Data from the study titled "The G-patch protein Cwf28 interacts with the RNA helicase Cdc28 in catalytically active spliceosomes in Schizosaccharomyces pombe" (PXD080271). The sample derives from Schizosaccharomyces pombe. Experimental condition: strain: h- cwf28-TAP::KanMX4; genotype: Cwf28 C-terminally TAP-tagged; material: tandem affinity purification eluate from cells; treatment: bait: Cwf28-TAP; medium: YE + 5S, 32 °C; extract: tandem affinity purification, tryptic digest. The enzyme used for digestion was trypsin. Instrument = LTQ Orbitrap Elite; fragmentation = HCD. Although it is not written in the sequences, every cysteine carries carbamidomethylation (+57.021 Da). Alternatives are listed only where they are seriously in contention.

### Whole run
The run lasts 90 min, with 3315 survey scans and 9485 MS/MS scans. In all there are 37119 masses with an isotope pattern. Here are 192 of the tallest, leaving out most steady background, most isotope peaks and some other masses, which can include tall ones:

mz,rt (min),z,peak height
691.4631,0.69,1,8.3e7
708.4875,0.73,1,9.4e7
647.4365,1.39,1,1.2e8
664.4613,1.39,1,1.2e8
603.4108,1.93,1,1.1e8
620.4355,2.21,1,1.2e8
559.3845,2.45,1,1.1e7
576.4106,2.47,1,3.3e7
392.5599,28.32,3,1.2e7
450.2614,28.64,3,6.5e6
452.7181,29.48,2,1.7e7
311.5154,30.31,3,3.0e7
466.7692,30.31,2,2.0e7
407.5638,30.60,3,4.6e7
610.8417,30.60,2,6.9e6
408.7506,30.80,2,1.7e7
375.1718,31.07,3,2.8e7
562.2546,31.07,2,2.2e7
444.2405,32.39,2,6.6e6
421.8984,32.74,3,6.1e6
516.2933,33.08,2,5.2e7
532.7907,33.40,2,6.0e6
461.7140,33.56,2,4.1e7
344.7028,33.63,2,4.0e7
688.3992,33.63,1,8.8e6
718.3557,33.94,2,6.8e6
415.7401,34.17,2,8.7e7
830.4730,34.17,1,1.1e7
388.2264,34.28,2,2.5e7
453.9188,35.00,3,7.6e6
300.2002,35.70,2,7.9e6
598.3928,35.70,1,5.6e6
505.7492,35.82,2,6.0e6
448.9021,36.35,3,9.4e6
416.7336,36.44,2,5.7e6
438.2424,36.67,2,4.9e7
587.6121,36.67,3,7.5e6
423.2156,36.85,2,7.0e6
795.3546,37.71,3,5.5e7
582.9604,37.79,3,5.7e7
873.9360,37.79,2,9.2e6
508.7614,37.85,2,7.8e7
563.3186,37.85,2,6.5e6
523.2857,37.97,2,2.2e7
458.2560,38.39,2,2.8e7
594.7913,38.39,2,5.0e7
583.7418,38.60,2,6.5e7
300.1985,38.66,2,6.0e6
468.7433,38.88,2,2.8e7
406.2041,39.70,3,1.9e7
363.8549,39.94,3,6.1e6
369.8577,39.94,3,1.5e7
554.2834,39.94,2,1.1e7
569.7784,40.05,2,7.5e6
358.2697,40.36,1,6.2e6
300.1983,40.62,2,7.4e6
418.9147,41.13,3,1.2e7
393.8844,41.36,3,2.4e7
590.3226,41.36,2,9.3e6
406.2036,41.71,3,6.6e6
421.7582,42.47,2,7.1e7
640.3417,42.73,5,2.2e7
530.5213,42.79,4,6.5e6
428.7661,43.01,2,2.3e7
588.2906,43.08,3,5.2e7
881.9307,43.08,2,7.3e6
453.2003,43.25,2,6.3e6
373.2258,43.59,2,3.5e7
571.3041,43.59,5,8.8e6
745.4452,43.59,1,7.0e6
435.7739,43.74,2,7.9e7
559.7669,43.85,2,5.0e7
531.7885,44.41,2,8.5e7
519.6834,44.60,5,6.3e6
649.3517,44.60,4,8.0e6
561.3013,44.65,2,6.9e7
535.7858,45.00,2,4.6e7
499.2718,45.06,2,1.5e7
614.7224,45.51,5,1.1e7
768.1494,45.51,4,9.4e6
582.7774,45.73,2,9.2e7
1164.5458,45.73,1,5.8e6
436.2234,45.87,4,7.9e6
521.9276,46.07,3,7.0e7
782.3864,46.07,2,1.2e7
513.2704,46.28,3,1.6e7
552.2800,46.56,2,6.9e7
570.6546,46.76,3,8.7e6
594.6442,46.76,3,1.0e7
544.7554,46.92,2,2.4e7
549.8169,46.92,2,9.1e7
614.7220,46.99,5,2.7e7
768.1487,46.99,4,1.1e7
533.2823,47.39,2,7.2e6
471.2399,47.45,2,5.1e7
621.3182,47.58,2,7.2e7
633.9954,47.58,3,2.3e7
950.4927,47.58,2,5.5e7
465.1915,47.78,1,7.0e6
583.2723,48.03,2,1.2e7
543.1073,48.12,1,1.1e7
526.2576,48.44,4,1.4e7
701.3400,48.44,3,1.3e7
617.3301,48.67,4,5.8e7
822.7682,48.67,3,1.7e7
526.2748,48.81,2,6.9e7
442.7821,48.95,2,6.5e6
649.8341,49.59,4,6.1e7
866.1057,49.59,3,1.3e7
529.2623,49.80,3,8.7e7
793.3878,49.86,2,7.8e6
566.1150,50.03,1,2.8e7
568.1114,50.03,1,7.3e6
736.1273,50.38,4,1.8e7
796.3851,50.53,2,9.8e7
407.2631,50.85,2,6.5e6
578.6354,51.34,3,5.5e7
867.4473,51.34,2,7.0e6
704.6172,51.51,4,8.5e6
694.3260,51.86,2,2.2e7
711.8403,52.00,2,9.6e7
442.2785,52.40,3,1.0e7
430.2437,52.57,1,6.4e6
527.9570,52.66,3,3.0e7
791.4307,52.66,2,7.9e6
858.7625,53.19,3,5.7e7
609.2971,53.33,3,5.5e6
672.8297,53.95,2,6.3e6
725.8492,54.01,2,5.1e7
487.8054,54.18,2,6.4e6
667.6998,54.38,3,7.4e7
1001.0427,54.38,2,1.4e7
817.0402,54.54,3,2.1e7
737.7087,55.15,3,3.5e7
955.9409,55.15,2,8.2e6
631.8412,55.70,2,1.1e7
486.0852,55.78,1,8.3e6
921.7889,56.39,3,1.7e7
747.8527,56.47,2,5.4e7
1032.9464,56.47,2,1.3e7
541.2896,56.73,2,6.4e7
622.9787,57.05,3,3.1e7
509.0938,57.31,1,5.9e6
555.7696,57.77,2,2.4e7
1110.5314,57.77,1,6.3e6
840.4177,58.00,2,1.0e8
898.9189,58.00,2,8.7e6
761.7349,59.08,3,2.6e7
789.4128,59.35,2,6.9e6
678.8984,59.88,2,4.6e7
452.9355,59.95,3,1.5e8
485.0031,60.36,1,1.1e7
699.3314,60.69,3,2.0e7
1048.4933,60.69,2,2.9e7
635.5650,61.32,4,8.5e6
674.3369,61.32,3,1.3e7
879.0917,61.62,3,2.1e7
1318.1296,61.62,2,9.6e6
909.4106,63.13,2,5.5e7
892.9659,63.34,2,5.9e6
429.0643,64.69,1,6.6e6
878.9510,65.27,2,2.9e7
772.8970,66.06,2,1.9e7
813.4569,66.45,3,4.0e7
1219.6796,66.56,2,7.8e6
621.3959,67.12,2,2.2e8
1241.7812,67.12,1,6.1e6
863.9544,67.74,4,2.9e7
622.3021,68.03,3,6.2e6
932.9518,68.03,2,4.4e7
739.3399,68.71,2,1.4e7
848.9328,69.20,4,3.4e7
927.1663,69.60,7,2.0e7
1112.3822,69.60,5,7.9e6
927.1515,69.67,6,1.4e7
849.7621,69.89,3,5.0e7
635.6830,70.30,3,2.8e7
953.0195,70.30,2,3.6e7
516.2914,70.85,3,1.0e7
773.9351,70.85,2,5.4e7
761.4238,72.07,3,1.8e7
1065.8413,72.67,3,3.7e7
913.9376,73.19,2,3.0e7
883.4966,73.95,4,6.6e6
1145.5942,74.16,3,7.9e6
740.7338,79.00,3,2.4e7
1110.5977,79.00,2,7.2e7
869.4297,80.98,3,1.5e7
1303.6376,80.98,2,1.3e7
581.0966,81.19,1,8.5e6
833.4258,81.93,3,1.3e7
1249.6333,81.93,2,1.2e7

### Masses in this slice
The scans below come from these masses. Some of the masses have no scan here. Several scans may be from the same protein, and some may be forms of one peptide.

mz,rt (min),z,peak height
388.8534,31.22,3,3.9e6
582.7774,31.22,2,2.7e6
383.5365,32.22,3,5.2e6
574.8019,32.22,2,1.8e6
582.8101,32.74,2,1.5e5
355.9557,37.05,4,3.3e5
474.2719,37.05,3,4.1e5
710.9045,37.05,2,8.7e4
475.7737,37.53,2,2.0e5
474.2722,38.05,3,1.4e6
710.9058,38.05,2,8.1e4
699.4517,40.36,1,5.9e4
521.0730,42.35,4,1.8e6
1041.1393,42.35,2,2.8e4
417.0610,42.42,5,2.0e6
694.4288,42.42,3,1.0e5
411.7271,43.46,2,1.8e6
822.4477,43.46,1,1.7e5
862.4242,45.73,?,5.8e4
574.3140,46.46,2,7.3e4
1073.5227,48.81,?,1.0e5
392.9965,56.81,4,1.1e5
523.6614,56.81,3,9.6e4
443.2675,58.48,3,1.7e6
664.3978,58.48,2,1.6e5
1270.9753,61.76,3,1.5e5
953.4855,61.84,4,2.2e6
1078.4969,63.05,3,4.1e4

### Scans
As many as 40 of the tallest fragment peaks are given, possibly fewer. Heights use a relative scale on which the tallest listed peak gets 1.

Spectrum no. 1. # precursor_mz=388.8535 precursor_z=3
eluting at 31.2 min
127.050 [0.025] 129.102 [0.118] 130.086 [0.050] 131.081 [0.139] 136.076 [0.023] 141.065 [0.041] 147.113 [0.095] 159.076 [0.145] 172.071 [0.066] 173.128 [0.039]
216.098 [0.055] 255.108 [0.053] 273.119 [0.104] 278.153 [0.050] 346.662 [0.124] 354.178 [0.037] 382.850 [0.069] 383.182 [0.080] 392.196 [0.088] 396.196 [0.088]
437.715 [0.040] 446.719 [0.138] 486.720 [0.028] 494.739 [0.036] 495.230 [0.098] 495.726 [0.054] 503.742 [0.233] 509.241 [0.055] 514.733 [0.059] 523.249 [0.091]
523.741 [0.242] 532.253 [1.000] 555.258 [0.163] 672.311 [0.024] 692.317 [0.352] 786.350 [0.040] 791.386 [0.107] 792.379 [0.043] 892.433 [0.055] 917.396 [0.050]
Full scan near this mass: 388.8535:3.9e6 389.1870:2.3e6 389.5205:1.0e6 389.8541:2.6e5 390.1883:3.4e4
Identified fragments:
mz,ion
147.11,y(1)
278.15,y(2)
392.20,y(3)
555.26,y(4)
692.32,y(5)
346.66,y(5)++
791.39,y(6)
396.20,y(6)++
892.43,y(7)
446.72,y(7)++
503.74,y(8)++
532.25,y(9)++
159.08,b(2)
273.12,b(3)
129.10,y(1)-H2O
130.09,y(1)-NH3
437.72,y(7)-H2O++
494.74,y(8)-H2O++
495.23,y(8)-NH3++
523.25,y(9)-H2O++
523.74,y(9)-NH3++
141.07,b(2)-H2O
255.11,b(3)-H2O
131.08,a(2)
382.85,p-H2O+++
383.18,p-NH3+++
172.07,int(GN)
216.10,int(NT)
136.08,immonium Y
What it could be:
1. TGNTVHYNMK | firm, 99%

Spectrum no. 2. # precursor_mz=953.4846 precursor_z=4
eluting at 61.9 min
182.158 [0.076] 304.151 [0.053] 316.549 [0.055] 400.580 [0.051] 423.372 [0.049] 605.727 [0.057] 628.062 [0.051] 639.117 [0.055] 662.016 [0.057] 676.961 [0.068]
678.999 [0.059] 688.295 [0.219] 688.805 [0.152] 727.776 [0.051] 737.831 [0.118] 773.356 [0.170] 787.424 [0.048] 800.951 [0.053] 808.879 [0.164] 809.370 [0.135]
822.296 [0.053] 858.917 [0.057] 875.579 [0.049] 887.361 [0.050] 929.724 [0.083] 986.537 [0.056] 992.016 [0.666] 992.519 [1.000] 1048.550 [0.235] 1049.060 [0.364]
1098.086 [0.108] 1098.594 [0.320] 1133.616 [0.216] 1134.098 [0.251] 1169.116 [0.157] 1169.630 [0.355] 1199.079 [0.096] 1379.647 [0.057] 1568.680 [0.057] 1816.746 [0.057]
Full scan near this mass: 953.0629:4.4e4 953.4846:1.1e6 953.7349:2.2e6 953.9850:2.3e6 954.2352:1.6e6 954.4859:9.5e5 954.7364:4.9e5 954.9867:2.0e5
Identified fragments:
mz,ion
787.42,y(7)
986.54,y(9)
992.02,y(18)++
1048.55,y(19)++
1098.09,y(20)++
1133.62,y(21)++
1169.12,y(22)++
688.30,b(14)++
737.83,b(15)++
773.36,b(16)++
808.88,b(17)++
1199.08,b(24)++
992.52,y(18)++ M+1
1049.06,y(19)++ M+1
What it could be:
1. KGDATDVSGAEQTDVAAVLPITQEAVEEAKPITEEAK | good, 90%

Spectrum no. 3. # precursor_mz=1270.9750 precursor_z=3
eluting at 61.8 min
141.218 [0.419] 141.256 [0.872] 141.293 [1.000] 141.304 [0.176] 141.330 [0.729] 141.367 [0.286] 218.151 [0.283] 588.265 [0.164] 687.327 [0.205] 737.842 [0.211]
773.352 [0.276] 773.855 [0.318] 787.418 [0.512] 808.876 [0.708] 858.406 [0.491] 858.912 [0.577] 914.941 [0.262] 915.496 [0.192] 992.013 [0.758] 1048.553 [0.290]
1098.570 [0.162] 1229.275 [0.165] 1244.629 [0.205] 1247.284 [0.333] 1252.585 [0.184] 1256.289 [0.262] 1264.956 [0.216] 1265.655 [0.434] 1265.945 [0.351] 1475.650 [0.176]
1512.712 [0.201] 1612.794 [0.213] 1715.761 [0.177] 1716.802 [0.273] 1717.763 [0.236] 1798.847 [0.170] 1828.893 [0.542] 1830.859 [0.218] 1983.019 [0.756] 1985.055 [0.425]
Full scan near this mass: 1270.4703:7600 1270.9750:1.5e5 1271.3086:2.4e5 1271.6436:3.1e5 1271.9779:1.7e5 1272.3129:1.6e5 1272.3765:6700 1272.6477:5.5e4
Same neutral mass as scan 2, in a different charge state and at about the same time. Recurring here: scan 2's b(15)++, b(16)++, b(17)++, y(7), y(18)++ and y(19)++.
Identified fragments:
mz,ion
218.15,y(2)
787.42,y(7)
1244.63,y(11)
1983.02,y(18)
992.01,y(18)++
1048.55,y(19)++
588.27,b(6)
687.33,b(7)
737.84,b(15)++
773.35,b(16)++
808.88,b(17)++
858.41,b(18)++
1828.89,b(19)
914.94,b(19)++
1098.57,y(10)-NH3
1264.96,p-H2O+++
773.86,b(16)++ M+1
858.91,b(18)++ M+1
What it could be:
1. KGDATDVSGAEQTDVAAVLPITQEAVEEAKPITEEAK | good, 90%

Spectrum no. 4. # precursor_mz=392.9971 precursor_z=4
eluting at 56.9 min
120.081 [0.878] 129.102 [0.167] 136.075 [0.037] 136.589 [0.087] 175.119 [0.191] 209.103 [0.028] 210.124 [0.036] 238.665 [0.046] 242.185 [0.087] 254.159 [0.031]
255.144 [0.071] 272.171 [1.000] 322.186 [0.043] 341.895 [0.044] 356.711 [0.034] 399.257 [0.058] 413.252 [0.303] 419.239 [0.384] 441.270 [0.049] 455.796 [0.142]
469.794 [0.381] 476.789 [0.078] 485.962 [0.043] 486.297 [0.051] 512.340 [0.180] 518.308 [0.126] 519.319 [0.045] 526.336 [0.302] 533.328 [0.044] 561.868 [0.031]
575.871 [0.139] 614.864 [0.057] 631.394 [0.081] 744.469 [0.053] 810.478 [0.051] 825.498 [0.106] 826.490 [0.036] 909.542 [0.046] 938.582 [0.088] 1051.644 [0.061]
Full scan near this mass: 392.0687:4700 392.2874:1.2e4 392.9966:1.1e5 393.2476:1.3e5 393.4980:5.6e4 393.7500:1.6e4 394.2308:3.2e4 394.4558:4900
Identified fragments:
mz,ion
175.12,y(1)
272.17,y(2)
136.59,y(2)++
419.24,y(3)
210.12,y(3)++
518.31,y(4)
631.39,y(5)
744.47,y(6)
441.27,y(7)++
476.79,y(8)++
533.33,y(9)++
614.86,y(10)++
485.96,y(12)+++
242.19,b(2)
825.50,b(7)
413.25,b(7)++
938.58,b(8)
469.79,b(8)++
526.34,b(9)++
575.87,b(10)++
254.16,y(2)-H2O
255.14,y(2)-NH3
209.10,int(AH)
322.19,int(LAH)
120.08,immonium F
136.08,immonium Y
486.30,y(12)+++ M+1
What it could be:
1. IKVYLAHLIVFPR | firm, 99%

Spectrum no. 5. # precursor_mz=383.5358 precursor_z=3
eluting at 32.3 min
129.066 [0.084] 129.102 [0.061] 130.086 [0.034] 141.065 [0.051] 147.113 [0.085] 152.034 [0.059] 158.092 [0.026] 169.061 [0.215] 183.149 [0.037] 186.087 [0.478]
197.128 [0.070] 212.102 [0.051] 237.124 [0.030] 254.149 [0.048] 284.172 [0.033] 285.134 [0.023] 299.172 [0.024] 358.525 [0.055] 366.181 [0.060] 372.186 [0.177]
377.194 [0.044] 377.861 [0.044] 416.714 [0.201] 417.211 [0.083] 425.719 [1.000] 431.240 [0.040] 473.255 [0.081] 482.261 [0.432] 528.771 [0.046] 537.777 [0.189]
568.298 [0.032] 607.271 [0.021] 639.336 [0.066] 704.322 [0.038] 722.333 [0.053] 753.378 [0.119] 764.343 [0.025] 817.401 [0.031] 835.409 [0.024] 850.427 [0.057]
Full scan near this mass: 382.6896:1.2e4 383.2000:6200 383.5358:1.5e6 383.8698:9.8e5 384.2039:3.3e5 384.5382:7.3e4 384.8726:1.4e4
Identified fragments:
mz,ion
147.11,y(1)
284.17,y(2)
431.24,y(3)
568.30,y(4)
639.34,y(5)
753.38,y(6)
377.19,y(6)++
850.43,y(7)
425.72,y(7)++
482.26,y(8)++
186.09,b(2)
299.17,b(3)
129.10,y(1)-H2O
130.09,y(1)-NH3
417.21,y(7)-NH3++
537.78,y(9)-NH3++
169.06,b(2)-NH3
158.09,a(2)
377.86,p-NH3+++
212.10,int(PN)
285.13,int(HF)
704.32,int(PNAHFH)
What it could be:
1. GQLPNAHFHK | firm, 99%

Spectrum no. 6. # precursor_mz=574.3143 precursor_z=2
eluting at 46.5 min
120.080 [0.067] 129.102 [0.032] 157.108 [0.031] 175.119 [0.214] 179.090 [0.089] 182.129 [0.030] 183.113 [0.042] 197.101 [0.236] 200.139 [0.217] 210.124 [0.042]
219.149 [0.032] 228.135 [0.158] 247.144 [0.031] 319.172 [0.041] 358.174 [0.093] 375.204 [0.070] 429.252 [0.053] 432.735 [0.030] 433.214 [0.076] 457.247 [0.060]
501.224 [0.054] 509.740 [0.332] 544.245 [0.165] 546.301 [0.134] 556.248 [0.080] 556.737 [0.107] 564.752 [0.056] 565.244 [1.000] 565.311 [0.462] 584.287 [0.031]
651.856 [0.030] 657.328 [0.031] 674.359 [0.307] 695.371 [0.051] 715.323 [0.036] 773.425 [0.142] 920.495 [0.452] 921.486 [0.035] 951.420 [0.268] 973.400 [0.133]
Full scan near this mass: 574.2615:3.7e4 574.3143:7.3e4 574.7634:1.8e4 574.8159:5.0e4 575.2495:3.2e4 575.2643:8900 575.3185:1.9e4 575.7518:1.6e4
Identified fragments:
mz,ion
175.12,y(1)
319.17,y(3)
433.21,y(4)
546.30,y(5)
674.36,y(6)
773.43,y(7)
920.50,y(8)
228.14,b(2)
375.20,b(3)
157.11,y(1)-H2O
657.33,y(6)-NH3
210.12,b(2)-H2O
358.17,b(3)-NH3
457.25,b(4)-NH3
200.14,a(2)
565.31,p-H2O++
219.15,int(VF-CO)
247.14,int(VF)
120.08,immonium F
What it could be:
1. QVFVQLNGSR | firm, 99%

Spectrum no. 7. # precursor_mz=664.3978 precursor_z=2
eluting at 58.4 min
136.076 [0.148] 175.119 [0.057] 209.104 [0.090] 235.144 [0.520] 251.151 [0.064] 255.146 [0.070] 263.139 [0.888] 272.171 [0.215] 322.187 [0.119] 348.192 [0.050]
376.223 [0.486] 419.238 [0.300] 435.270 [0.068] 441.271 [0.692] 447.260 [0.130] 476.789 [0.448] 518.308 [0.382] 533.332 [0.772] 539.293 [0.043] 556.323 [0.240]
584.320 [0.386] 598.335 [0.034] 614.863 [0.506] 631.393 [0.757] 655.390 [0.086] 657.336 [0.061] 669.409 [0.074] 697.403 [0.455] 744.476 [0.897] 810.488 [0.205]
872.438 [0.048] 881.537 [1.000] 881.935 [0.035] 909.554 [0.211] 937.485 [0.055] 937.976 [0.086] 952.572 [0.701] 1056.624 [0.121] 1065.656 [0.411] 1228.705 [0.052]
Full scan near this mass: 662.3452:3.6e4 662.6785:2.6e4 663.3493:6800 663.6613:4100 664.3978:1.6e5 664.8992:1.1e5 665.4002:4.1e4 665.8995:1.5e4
Against scan 4, the neutral mass is about 241.18 Da lighter. Shared peaks include scan 4's y(3), y(4), y(5), y(6), y(7)++, y(8)++, y(9)++ and y(10)++. Moved by the same mass: that scan's b(7) to 584.32 (b(5) here), b(8) to 697.40 (b(6) here).
Identified fragments:
mz,ion
175.12,y(1)
272.17,y(2)
419.24,y(3)
518.31,y(4)
631.39,y(5)
744.48,y(6)
881.54,y(7)
441.27,y(7)++
952.57,y(8)
476.79,y(8)++
1065.66,y(9)
533.33,y(9)++
614.86,y(10)++
263.14,b(2)
376.22,b(3)
447.26,b(4)
584.32,b(5)
697.40,b(6)
810.49,b(7)
909.55,b(8)
1056.62,b(9)
255.15,y(2)-NH3
235.14,a(2)
556.32,a(5)
669.41,a(6)
655.39,p-H2O++
209.10,int(AH)
251.15,int(HL)
322.19,int(LAH)
348.19,int(YLA)
435.27,int(LAHL)
136.08,immonium Y
What it could be:
1. VYLAHLIVFPR | firm, 99%

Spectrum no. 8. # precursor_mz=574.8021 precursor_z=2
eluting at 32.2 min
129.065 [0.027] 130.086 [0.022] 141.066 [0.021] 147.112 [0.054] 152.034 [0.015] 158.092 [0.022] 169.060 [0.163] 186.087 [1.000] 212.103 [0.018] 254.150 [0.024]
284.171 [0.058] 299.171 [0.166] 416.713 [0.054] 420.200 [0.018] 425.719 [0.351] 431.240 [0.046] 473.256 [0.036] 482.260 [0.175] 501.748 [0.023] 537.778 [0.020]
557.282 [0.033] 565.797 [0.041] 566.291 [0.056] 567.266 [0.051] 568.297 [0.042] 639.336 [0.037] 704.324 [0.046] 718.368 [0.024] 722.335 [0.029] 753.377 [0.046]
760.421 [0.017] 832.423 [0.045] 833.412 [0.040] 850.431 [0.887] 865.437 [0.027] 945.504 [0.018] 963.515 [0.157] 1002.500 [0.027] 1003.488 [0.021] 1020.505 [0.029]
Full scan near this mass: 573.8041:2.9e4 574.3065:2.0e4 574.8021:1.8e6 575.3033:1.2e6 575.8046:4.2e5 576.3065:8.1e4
Same neutral mass as scan 5, at another charge and at about the same time. Recurring here: that scan's y(2), y(3), y(4), y(5), y(6), y(7), y(7)++ and y(8)++.
Identified fragments:
mz,ion
147.11,y(1)
284.17,y(2)
431.24,y(3)
568.30,y(4)
639.34,y(5)
753.38,y(6)
850.43,y(7)
425.72,y(7)++
963.52,y(8)
482.26,y(8)++
186.09,b(2)
299.17,b(3)
718.37,b(7)
865.44,b(8)
501.75,b(9)++
130.09,y(1)-NH3
537.78,y(9)-NH3++
169.06,b(2)-NH3
158.09,a(2)
565.80,p-H2O++
566.29,p-NH3++
212.10,int(PN)
420.20,int(PNAH)
567.27,int(PNAHF)
704.32,int(PNAHFH)
What it could be:
1. GQLPNAHFHK | firm, 99%

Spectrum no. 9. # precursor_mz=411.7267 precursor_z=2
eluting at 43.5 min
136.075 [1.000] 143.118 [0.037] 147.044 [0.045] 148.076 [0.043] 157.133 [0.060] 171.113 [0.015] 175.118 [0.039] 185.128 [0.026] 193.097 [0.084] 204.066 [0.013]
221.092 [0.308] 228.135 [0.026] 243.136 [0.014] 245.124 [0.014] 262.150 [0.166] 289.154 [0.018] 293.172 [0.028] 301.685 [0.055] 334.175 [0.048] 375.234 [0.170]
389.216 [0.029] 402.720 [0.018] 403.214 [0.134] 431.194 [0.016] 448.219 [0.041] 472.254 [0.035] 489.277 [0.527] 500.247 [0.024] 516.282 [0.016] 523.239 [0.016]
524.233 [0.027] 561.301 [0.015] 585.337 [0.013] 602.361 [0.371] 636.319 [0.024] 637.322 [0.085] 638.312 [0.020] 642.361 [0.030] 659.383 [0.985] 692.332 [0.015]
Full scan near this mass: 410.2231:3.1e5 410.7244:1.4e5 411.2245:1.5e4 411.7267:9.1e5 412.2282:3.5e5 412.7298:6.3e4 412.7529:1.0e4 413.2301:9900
Identified fragments:
mz,ion
175.12,y(1)
262.15,y(2)
375.23,y(3)
489.28,y(4)
602.36,y(5)
301.69,y(5)++
659.38,y(6)
221.09,b(2)
334.18,b(3)
448.22,b(4)
561.30,b(5)
245.12,y(2)-NH3
472.25,y(4)-NH3
585.34,y(5)-NH3
293.17,y(5)-NH3++
642.36,y(6)-NH3
431.19,b(4)-NH3
193.10,a(2)
402.72,p-H2O++
403.21,p-NH3++
143.12,int(GL-CO)
171.11,int(GL)
228.14,int(LN)
136.08,immonium Y
What it could be:
1. YGLNISR | firm, 99%

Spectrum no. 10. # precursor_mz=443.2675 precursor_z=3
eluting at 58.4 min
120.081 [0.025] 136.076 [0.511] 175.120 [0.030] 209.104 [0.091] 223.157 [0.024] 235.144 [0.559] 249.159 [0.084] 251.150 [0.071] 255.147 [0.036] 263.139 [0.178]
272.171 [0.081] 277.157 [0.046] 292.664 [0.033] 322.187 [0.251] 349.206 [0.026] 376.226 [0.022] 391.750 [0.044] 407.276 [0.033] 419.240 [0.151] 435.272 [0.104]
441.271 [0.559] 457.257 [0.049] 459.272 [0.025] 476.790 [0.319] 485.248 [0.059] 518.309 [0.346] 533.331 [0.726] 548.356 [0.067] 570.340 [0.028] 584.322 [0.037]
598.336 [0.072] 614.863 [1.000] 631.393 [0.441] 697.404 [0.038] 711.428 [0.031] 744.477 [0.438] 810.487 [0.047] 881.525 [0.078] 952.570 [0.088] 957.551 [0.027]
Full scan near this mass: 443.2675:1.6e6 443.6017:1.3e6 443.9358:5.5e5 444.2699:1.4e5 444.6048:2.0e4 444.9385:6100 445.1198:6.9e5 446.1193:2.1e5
The same neutral mass as scan 7, at another charge and at about the same time. Shared peaks include scan 7's y(4), y(5), y(6), y(7)++, y(8), y(8)++, y(9)++ and y(10)++.
Identified fragments:
mz,ion
175.12,y(1)
272.17,y(2)
419.24,y(3)
518.31,y(4)
631.39,y(5)
744.48,y(6)
441.27,y(7)++
952.57,y(8)
476.79,y(8)++
533.33,y(9)++
614.86,y(10)++
263.14,b(2)
376.23,b(3)
584.32,b(5)
292.66,b(5)++
697.40,b(6)
349.21,b(6)++
810.49,b(7)
255.15,y(2)-NH3
235.14,a(2)
209.10,int(AH)
223.16,int(HL-CO)
249.16,int(YL-CO)
251.15,int(HL)
277.16,int(YL)
322.19,int(LAH)
435.27,int(LAHL)
485.25,int(YLAH)
120.08,immonium F
136.08,immonium Y
What it could be:
1. VYLAHLIVFPR | firm, 99%

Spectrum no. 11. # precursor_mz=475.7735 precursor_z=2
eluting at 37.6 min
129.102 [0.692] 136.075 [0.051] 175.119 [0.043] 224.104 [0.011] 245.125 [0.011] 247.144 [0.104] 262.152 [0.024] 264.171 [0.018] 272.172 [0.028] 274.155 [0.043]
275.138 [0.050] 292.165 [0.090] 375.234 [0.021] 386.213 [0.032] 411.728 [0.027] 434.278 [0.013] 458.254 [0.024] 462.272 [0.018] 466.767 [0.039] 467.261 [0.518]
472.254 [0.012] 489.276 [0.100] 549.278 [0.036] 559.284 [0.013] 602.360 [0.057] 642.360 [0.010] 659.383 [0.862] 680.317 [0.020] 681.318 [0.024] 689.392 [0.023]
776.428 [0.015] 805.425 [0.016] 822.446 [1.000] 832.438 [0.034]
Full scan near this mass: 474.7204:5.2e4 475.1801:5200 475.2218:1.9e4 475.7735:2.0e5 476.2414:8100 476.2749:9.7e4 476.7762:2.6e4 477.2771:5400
Relative to scan 9, this peptide measures about 128.09 Da heavier. The peaks in common include scan 9's y(1), y(2), y(3), y(4), y(5) and y(6). Shifted by that mass: that scan's b(3) to 462.27 (b(4) here), b(5) to 689.39 (b(6) here).
Identified fragments:
mz,ion
175.12,y(1)
262.15,y(2)
375.23,y(3)
489.28,y(4)
602.36,y(5)
659.38,y(6)
822.45,y(7)
411.73,y(7)++
292.17,b(2)
462.27,b(4)
689.39,b(6)
776.43,b(7)
245.13,y(2)-NH3
472.25,y(4)-NH3
642.36,y(6)-NH3
805.43,y(7)-NH3
274.16,b(2)-H2O
275.14,b(2)-NH3
559.28,b(5)-NH3
264.17,a(2)
434.28,a(4)
466.77,p-H2O++
467.26,p-NH3++
136.08,immonium Y
What it could be:
1. KYGLNISR | firm, 99%

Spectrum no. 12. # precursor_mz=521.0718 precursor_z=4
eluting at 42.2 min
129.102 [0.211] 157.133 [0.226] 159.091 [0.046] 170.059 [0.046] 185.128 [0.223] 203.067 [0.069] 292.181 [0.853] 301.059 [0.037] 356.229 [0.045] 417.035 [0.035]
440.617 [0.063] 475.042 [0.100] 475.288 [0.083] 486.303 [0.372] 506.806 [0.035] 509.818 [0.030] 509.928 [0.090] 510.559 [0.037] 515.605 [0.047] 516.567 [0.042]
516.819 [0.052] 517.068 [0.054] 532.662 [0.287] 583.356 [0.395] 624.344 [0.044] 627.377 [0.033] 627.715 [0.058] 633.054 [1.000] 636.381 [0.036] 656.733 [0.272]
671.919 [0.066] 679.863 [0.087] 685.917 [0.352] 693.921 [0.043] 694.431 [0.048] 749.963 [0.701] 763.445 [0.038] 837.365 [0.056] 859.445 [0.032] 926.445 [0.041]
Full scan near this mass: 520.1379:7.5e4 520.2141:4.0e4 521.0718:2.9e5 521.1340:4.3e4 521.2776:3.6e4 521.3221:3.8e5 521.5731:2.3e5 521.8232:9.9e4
Identified fragments:
mz,ion
486.30,y(4)
583.36,y(5)
292.18,y(5)++
356.23,y(6)++
633.05,y(17)+++
475.04,y(17)++++
656.73,y(18)+++
185.13,b(2)
763.45,b(7)
636.38,b(12)++
685.92,b(13)++
749.96,b(14)++
532.66,b(15)+++
627.38,b(12)-H2O++
157.13,a(2)
516.57,p-H2O++++
516.82,p-NH3++++
694.43,p+++
475.29,y(17)++++ M+1
517.07,p-NH3++++ M+1
What it could be:
1. IAPRPVEAIRPAVKPPTIR | good, 90%

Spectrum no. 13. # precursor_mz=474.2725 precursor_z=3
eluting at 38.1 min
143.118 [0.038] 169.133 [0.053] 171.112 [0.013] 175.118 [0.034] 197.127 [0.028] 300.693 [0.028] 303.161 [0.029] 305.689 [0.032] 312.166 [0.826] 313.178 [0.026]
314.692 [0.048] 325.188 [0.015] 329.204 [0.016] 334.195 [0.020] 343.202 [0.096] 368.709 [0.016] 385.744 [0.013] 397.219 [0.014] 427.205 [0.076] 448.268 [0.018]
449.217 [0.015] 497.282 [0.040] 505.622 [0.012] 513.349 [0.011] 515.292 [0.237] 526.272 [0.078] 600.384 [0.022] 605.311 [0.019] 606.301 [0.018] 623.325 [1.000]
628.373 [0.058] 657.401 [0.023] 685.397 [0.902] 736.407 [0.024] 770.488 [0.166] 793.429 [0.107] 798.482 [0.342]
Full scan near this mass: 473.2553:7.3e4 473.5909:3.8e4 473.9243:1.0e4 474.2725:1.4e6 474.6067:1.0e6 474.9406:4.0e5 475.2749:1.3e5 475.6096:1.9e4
Identified fragments:
mz,ion
175.12,y(1)
427.21,y(3)
526.27,y(4)
623.33,y(5)
312.17,y(5)++
736.41,y(6)
368.71,y(6)++
793.43,y(7)
397.22,y(7)++
515.29,b(5)
628.37,b(6)
314.69,b(6)++
685.40,b(7)
343.20,b(7)++
798.48,b(8)
448.27,b(9)++
605.31,y(5)-H2O
606.30,y(5)-NH3
303.16,y(5)-H2O++
497.28,b(5)-H2O
305.69,b(6)-H2O++
334.20,b(7)-H2O++
600.38,a(6)
657.40,a(7)
770.49,a(8)
143.12,int(VA-CO)
169.13,int(PV-CO)
171.11,int(VA)
197.13,int(PV)
What it could be:
1. RVASTIGIPVDHR | firm, 99%

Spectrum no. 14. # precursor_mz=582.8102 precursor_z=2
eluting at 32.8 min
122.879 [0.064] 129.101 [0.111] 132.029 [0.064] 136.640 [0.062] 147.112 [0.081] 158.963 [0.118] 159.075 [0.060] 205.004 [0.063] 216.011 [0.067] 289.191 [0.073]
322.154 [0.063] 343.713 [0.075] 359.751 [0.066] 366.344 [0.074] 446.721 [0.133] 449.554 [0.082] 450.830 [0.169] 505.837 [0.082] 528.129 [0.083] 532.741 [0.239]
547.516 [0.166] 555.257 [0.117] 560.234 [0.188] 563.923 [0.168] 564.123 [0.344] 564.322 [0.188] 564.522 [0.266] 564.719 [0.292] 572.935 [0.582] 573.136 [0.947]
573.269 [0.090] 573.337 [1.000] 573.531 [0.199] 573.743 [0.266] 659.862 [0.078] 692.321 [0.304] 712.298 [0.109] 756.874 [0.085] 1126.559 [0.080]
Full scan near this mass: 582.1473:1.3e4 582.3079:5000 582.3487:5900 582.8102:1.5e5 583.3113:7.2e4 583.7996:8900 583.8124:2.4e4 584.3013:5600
Identified fragments: no assignments
What it could be: not identified

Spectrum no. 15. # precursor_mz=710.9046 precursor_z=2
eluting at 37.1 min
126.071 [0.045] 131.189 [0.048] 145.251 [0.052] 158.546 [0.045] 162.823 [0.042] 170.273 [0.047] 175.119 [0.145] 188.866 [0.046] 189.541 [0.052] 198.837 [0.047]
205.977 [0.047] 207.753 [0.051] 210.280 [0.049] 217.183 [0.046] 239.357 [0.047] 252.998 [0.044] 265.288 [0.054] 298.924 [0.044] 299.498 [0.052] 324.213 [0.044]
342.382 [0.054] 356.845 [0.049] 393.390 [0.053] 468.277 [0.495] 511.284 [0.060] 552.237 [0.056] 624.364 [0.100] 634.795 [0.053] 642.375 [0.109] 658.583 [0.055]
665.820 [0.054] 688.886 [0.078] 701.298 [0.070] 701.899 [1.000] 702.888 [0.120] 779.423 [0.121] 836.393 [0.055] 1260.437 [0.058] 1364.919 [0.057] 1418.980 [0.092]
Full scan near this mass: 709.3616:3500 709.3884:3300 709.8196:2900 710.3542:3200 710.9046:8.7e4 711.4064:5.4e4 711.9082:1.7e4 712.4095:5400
Identified fragments:
mz,ion
175.12,y(1)
468.28,y(3)
779.42,y(6)
642.38,b(7)
511.28,b(6)-H2O
624.36,b(7)-H2O
701.90,p-H2O++
What it could be:
1. VASTIGIPVDHRR | good, 90%

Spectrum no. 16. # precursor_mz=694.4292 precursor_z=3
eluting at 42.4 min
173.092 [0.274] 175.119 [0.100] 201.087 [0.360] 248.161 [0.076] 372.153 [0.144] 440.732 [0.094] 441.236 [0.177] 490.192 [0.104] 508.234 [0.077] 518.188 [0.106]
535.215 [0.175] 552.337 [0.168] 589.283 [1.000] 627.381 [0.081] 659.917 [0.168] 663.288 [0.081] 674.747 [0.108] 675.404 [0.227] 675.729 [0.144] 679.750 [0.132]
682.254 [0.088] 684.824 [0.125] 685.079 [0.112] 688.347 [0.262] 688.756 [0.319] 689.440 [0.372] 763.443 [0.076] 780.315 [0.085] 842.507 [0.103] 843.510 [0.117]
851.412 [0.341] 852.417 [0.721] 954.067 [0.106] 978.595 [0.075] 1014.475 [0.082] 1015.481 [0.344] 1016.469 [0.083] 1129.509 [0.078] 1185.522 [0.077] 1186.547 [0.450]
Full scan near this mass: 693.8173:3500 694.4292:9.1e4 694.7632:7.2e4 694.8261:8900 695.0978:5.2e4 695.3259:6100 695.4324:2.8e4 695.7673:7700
Identified fragments:
mz,ion
175.12,y(1)
978.60,y(9)
659.92,y(12)++
763.44,b(7)
552.34,b(10)++
954.07,b(18)++
627.38,b(12)-H2O++
688.76,p-NH3+++
What it could be:
1. IAPRPVEAIRPAVKPPTIR | tentative, 60%
Probable co-eluting peptide: AEGNYYVPDETK (2+), giving b(2) 201.09, y(2) 248.16, b(5) 535.22, y(5) 589.28, y(6) 688.35, y(7) 851.41, y(8) 1014.48

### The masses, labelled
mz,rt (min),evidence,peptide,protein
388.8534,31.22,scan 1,TGNTVHYNMK,rpl39
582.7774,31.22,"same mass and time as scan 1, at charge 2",TGNTVHYNMK,rpl39
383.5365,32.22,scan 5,GQLPNAHFHK,rpl13
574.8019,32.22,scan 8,GQLPNAHFHK,rpl13
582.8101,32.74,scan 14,unlabelled,-
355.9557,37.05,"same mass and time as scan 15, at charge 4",VASTIGIPVDHRR,rpl13
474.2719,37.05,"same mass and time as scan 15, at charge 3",VASTIGIPVDHRR,rpl13
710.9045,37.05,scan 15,VASTIGIPVDHRR,rpl13
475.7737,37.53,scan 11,KYGLNISR,rps29
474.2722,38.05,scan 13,RVASTIGIPVDHR,rpl13
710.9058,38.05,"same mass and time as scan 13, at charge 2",RVASTIGIPVDHR,rpl13
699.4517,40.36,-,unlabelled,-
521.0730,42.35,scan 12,IAPRPVEAIRPAVKPPTIR,rpl13
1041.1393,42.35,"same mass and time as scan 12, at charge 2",IAPRPVEAIRPAVKPPTIR,rpl13
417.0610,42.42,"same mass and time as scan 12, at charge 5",IAPRPVEAIRPAVKPPTIR,rpl13
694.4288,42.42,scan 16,IAPRPVEAIRPAVKPPTIR (uncertain),"rpl13, if the peptide is right"
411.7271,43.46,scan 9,YGLNISR,rps29
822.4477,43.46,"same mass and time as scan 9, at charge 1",YGLNISR,rps29
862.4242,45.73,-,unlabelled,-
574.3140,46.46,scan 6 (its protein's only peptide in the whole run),QVFVQLNGSR,smg1 (rests on one peptide)
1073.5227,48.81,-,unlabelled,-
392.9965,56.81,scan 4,IKVYLAHLIVFPR,rpl13
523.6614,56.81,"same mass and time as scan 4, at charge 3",IKVYLAHLIVFPR,rpl13
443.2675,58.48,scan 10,VYLAHLIVFPR,rpl13
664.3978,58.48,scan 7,VYLAHLIVFPR,rpl13
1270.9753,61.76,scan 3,KGDATDVSGAEQTDVAAVLPITQEAVEEAKPITEEAK,rpl13
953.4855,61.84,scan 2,KGDATDVSGAEQTDVAAVLPITQEAVEEAKPITEEAK,rpl13
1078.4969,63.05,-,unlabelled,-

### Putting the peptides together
- Scans 2, 3, 4, 5, 7, 8, 10, 12, 13 and 15: 7 peptides of Large ribosomal subunit protein eL13 (rpl13, O74175). These scans cover residues 7-16, 46-64, 88-101, 116-128 and 135-171 of its 208 residues. Scan 16 may belong here too.
- Scans 9 and 11: 2 peptides of Small ribosomal subunit protein uS14 (rps29, O74329). These scans cover residues 33-40 of its 56 residues.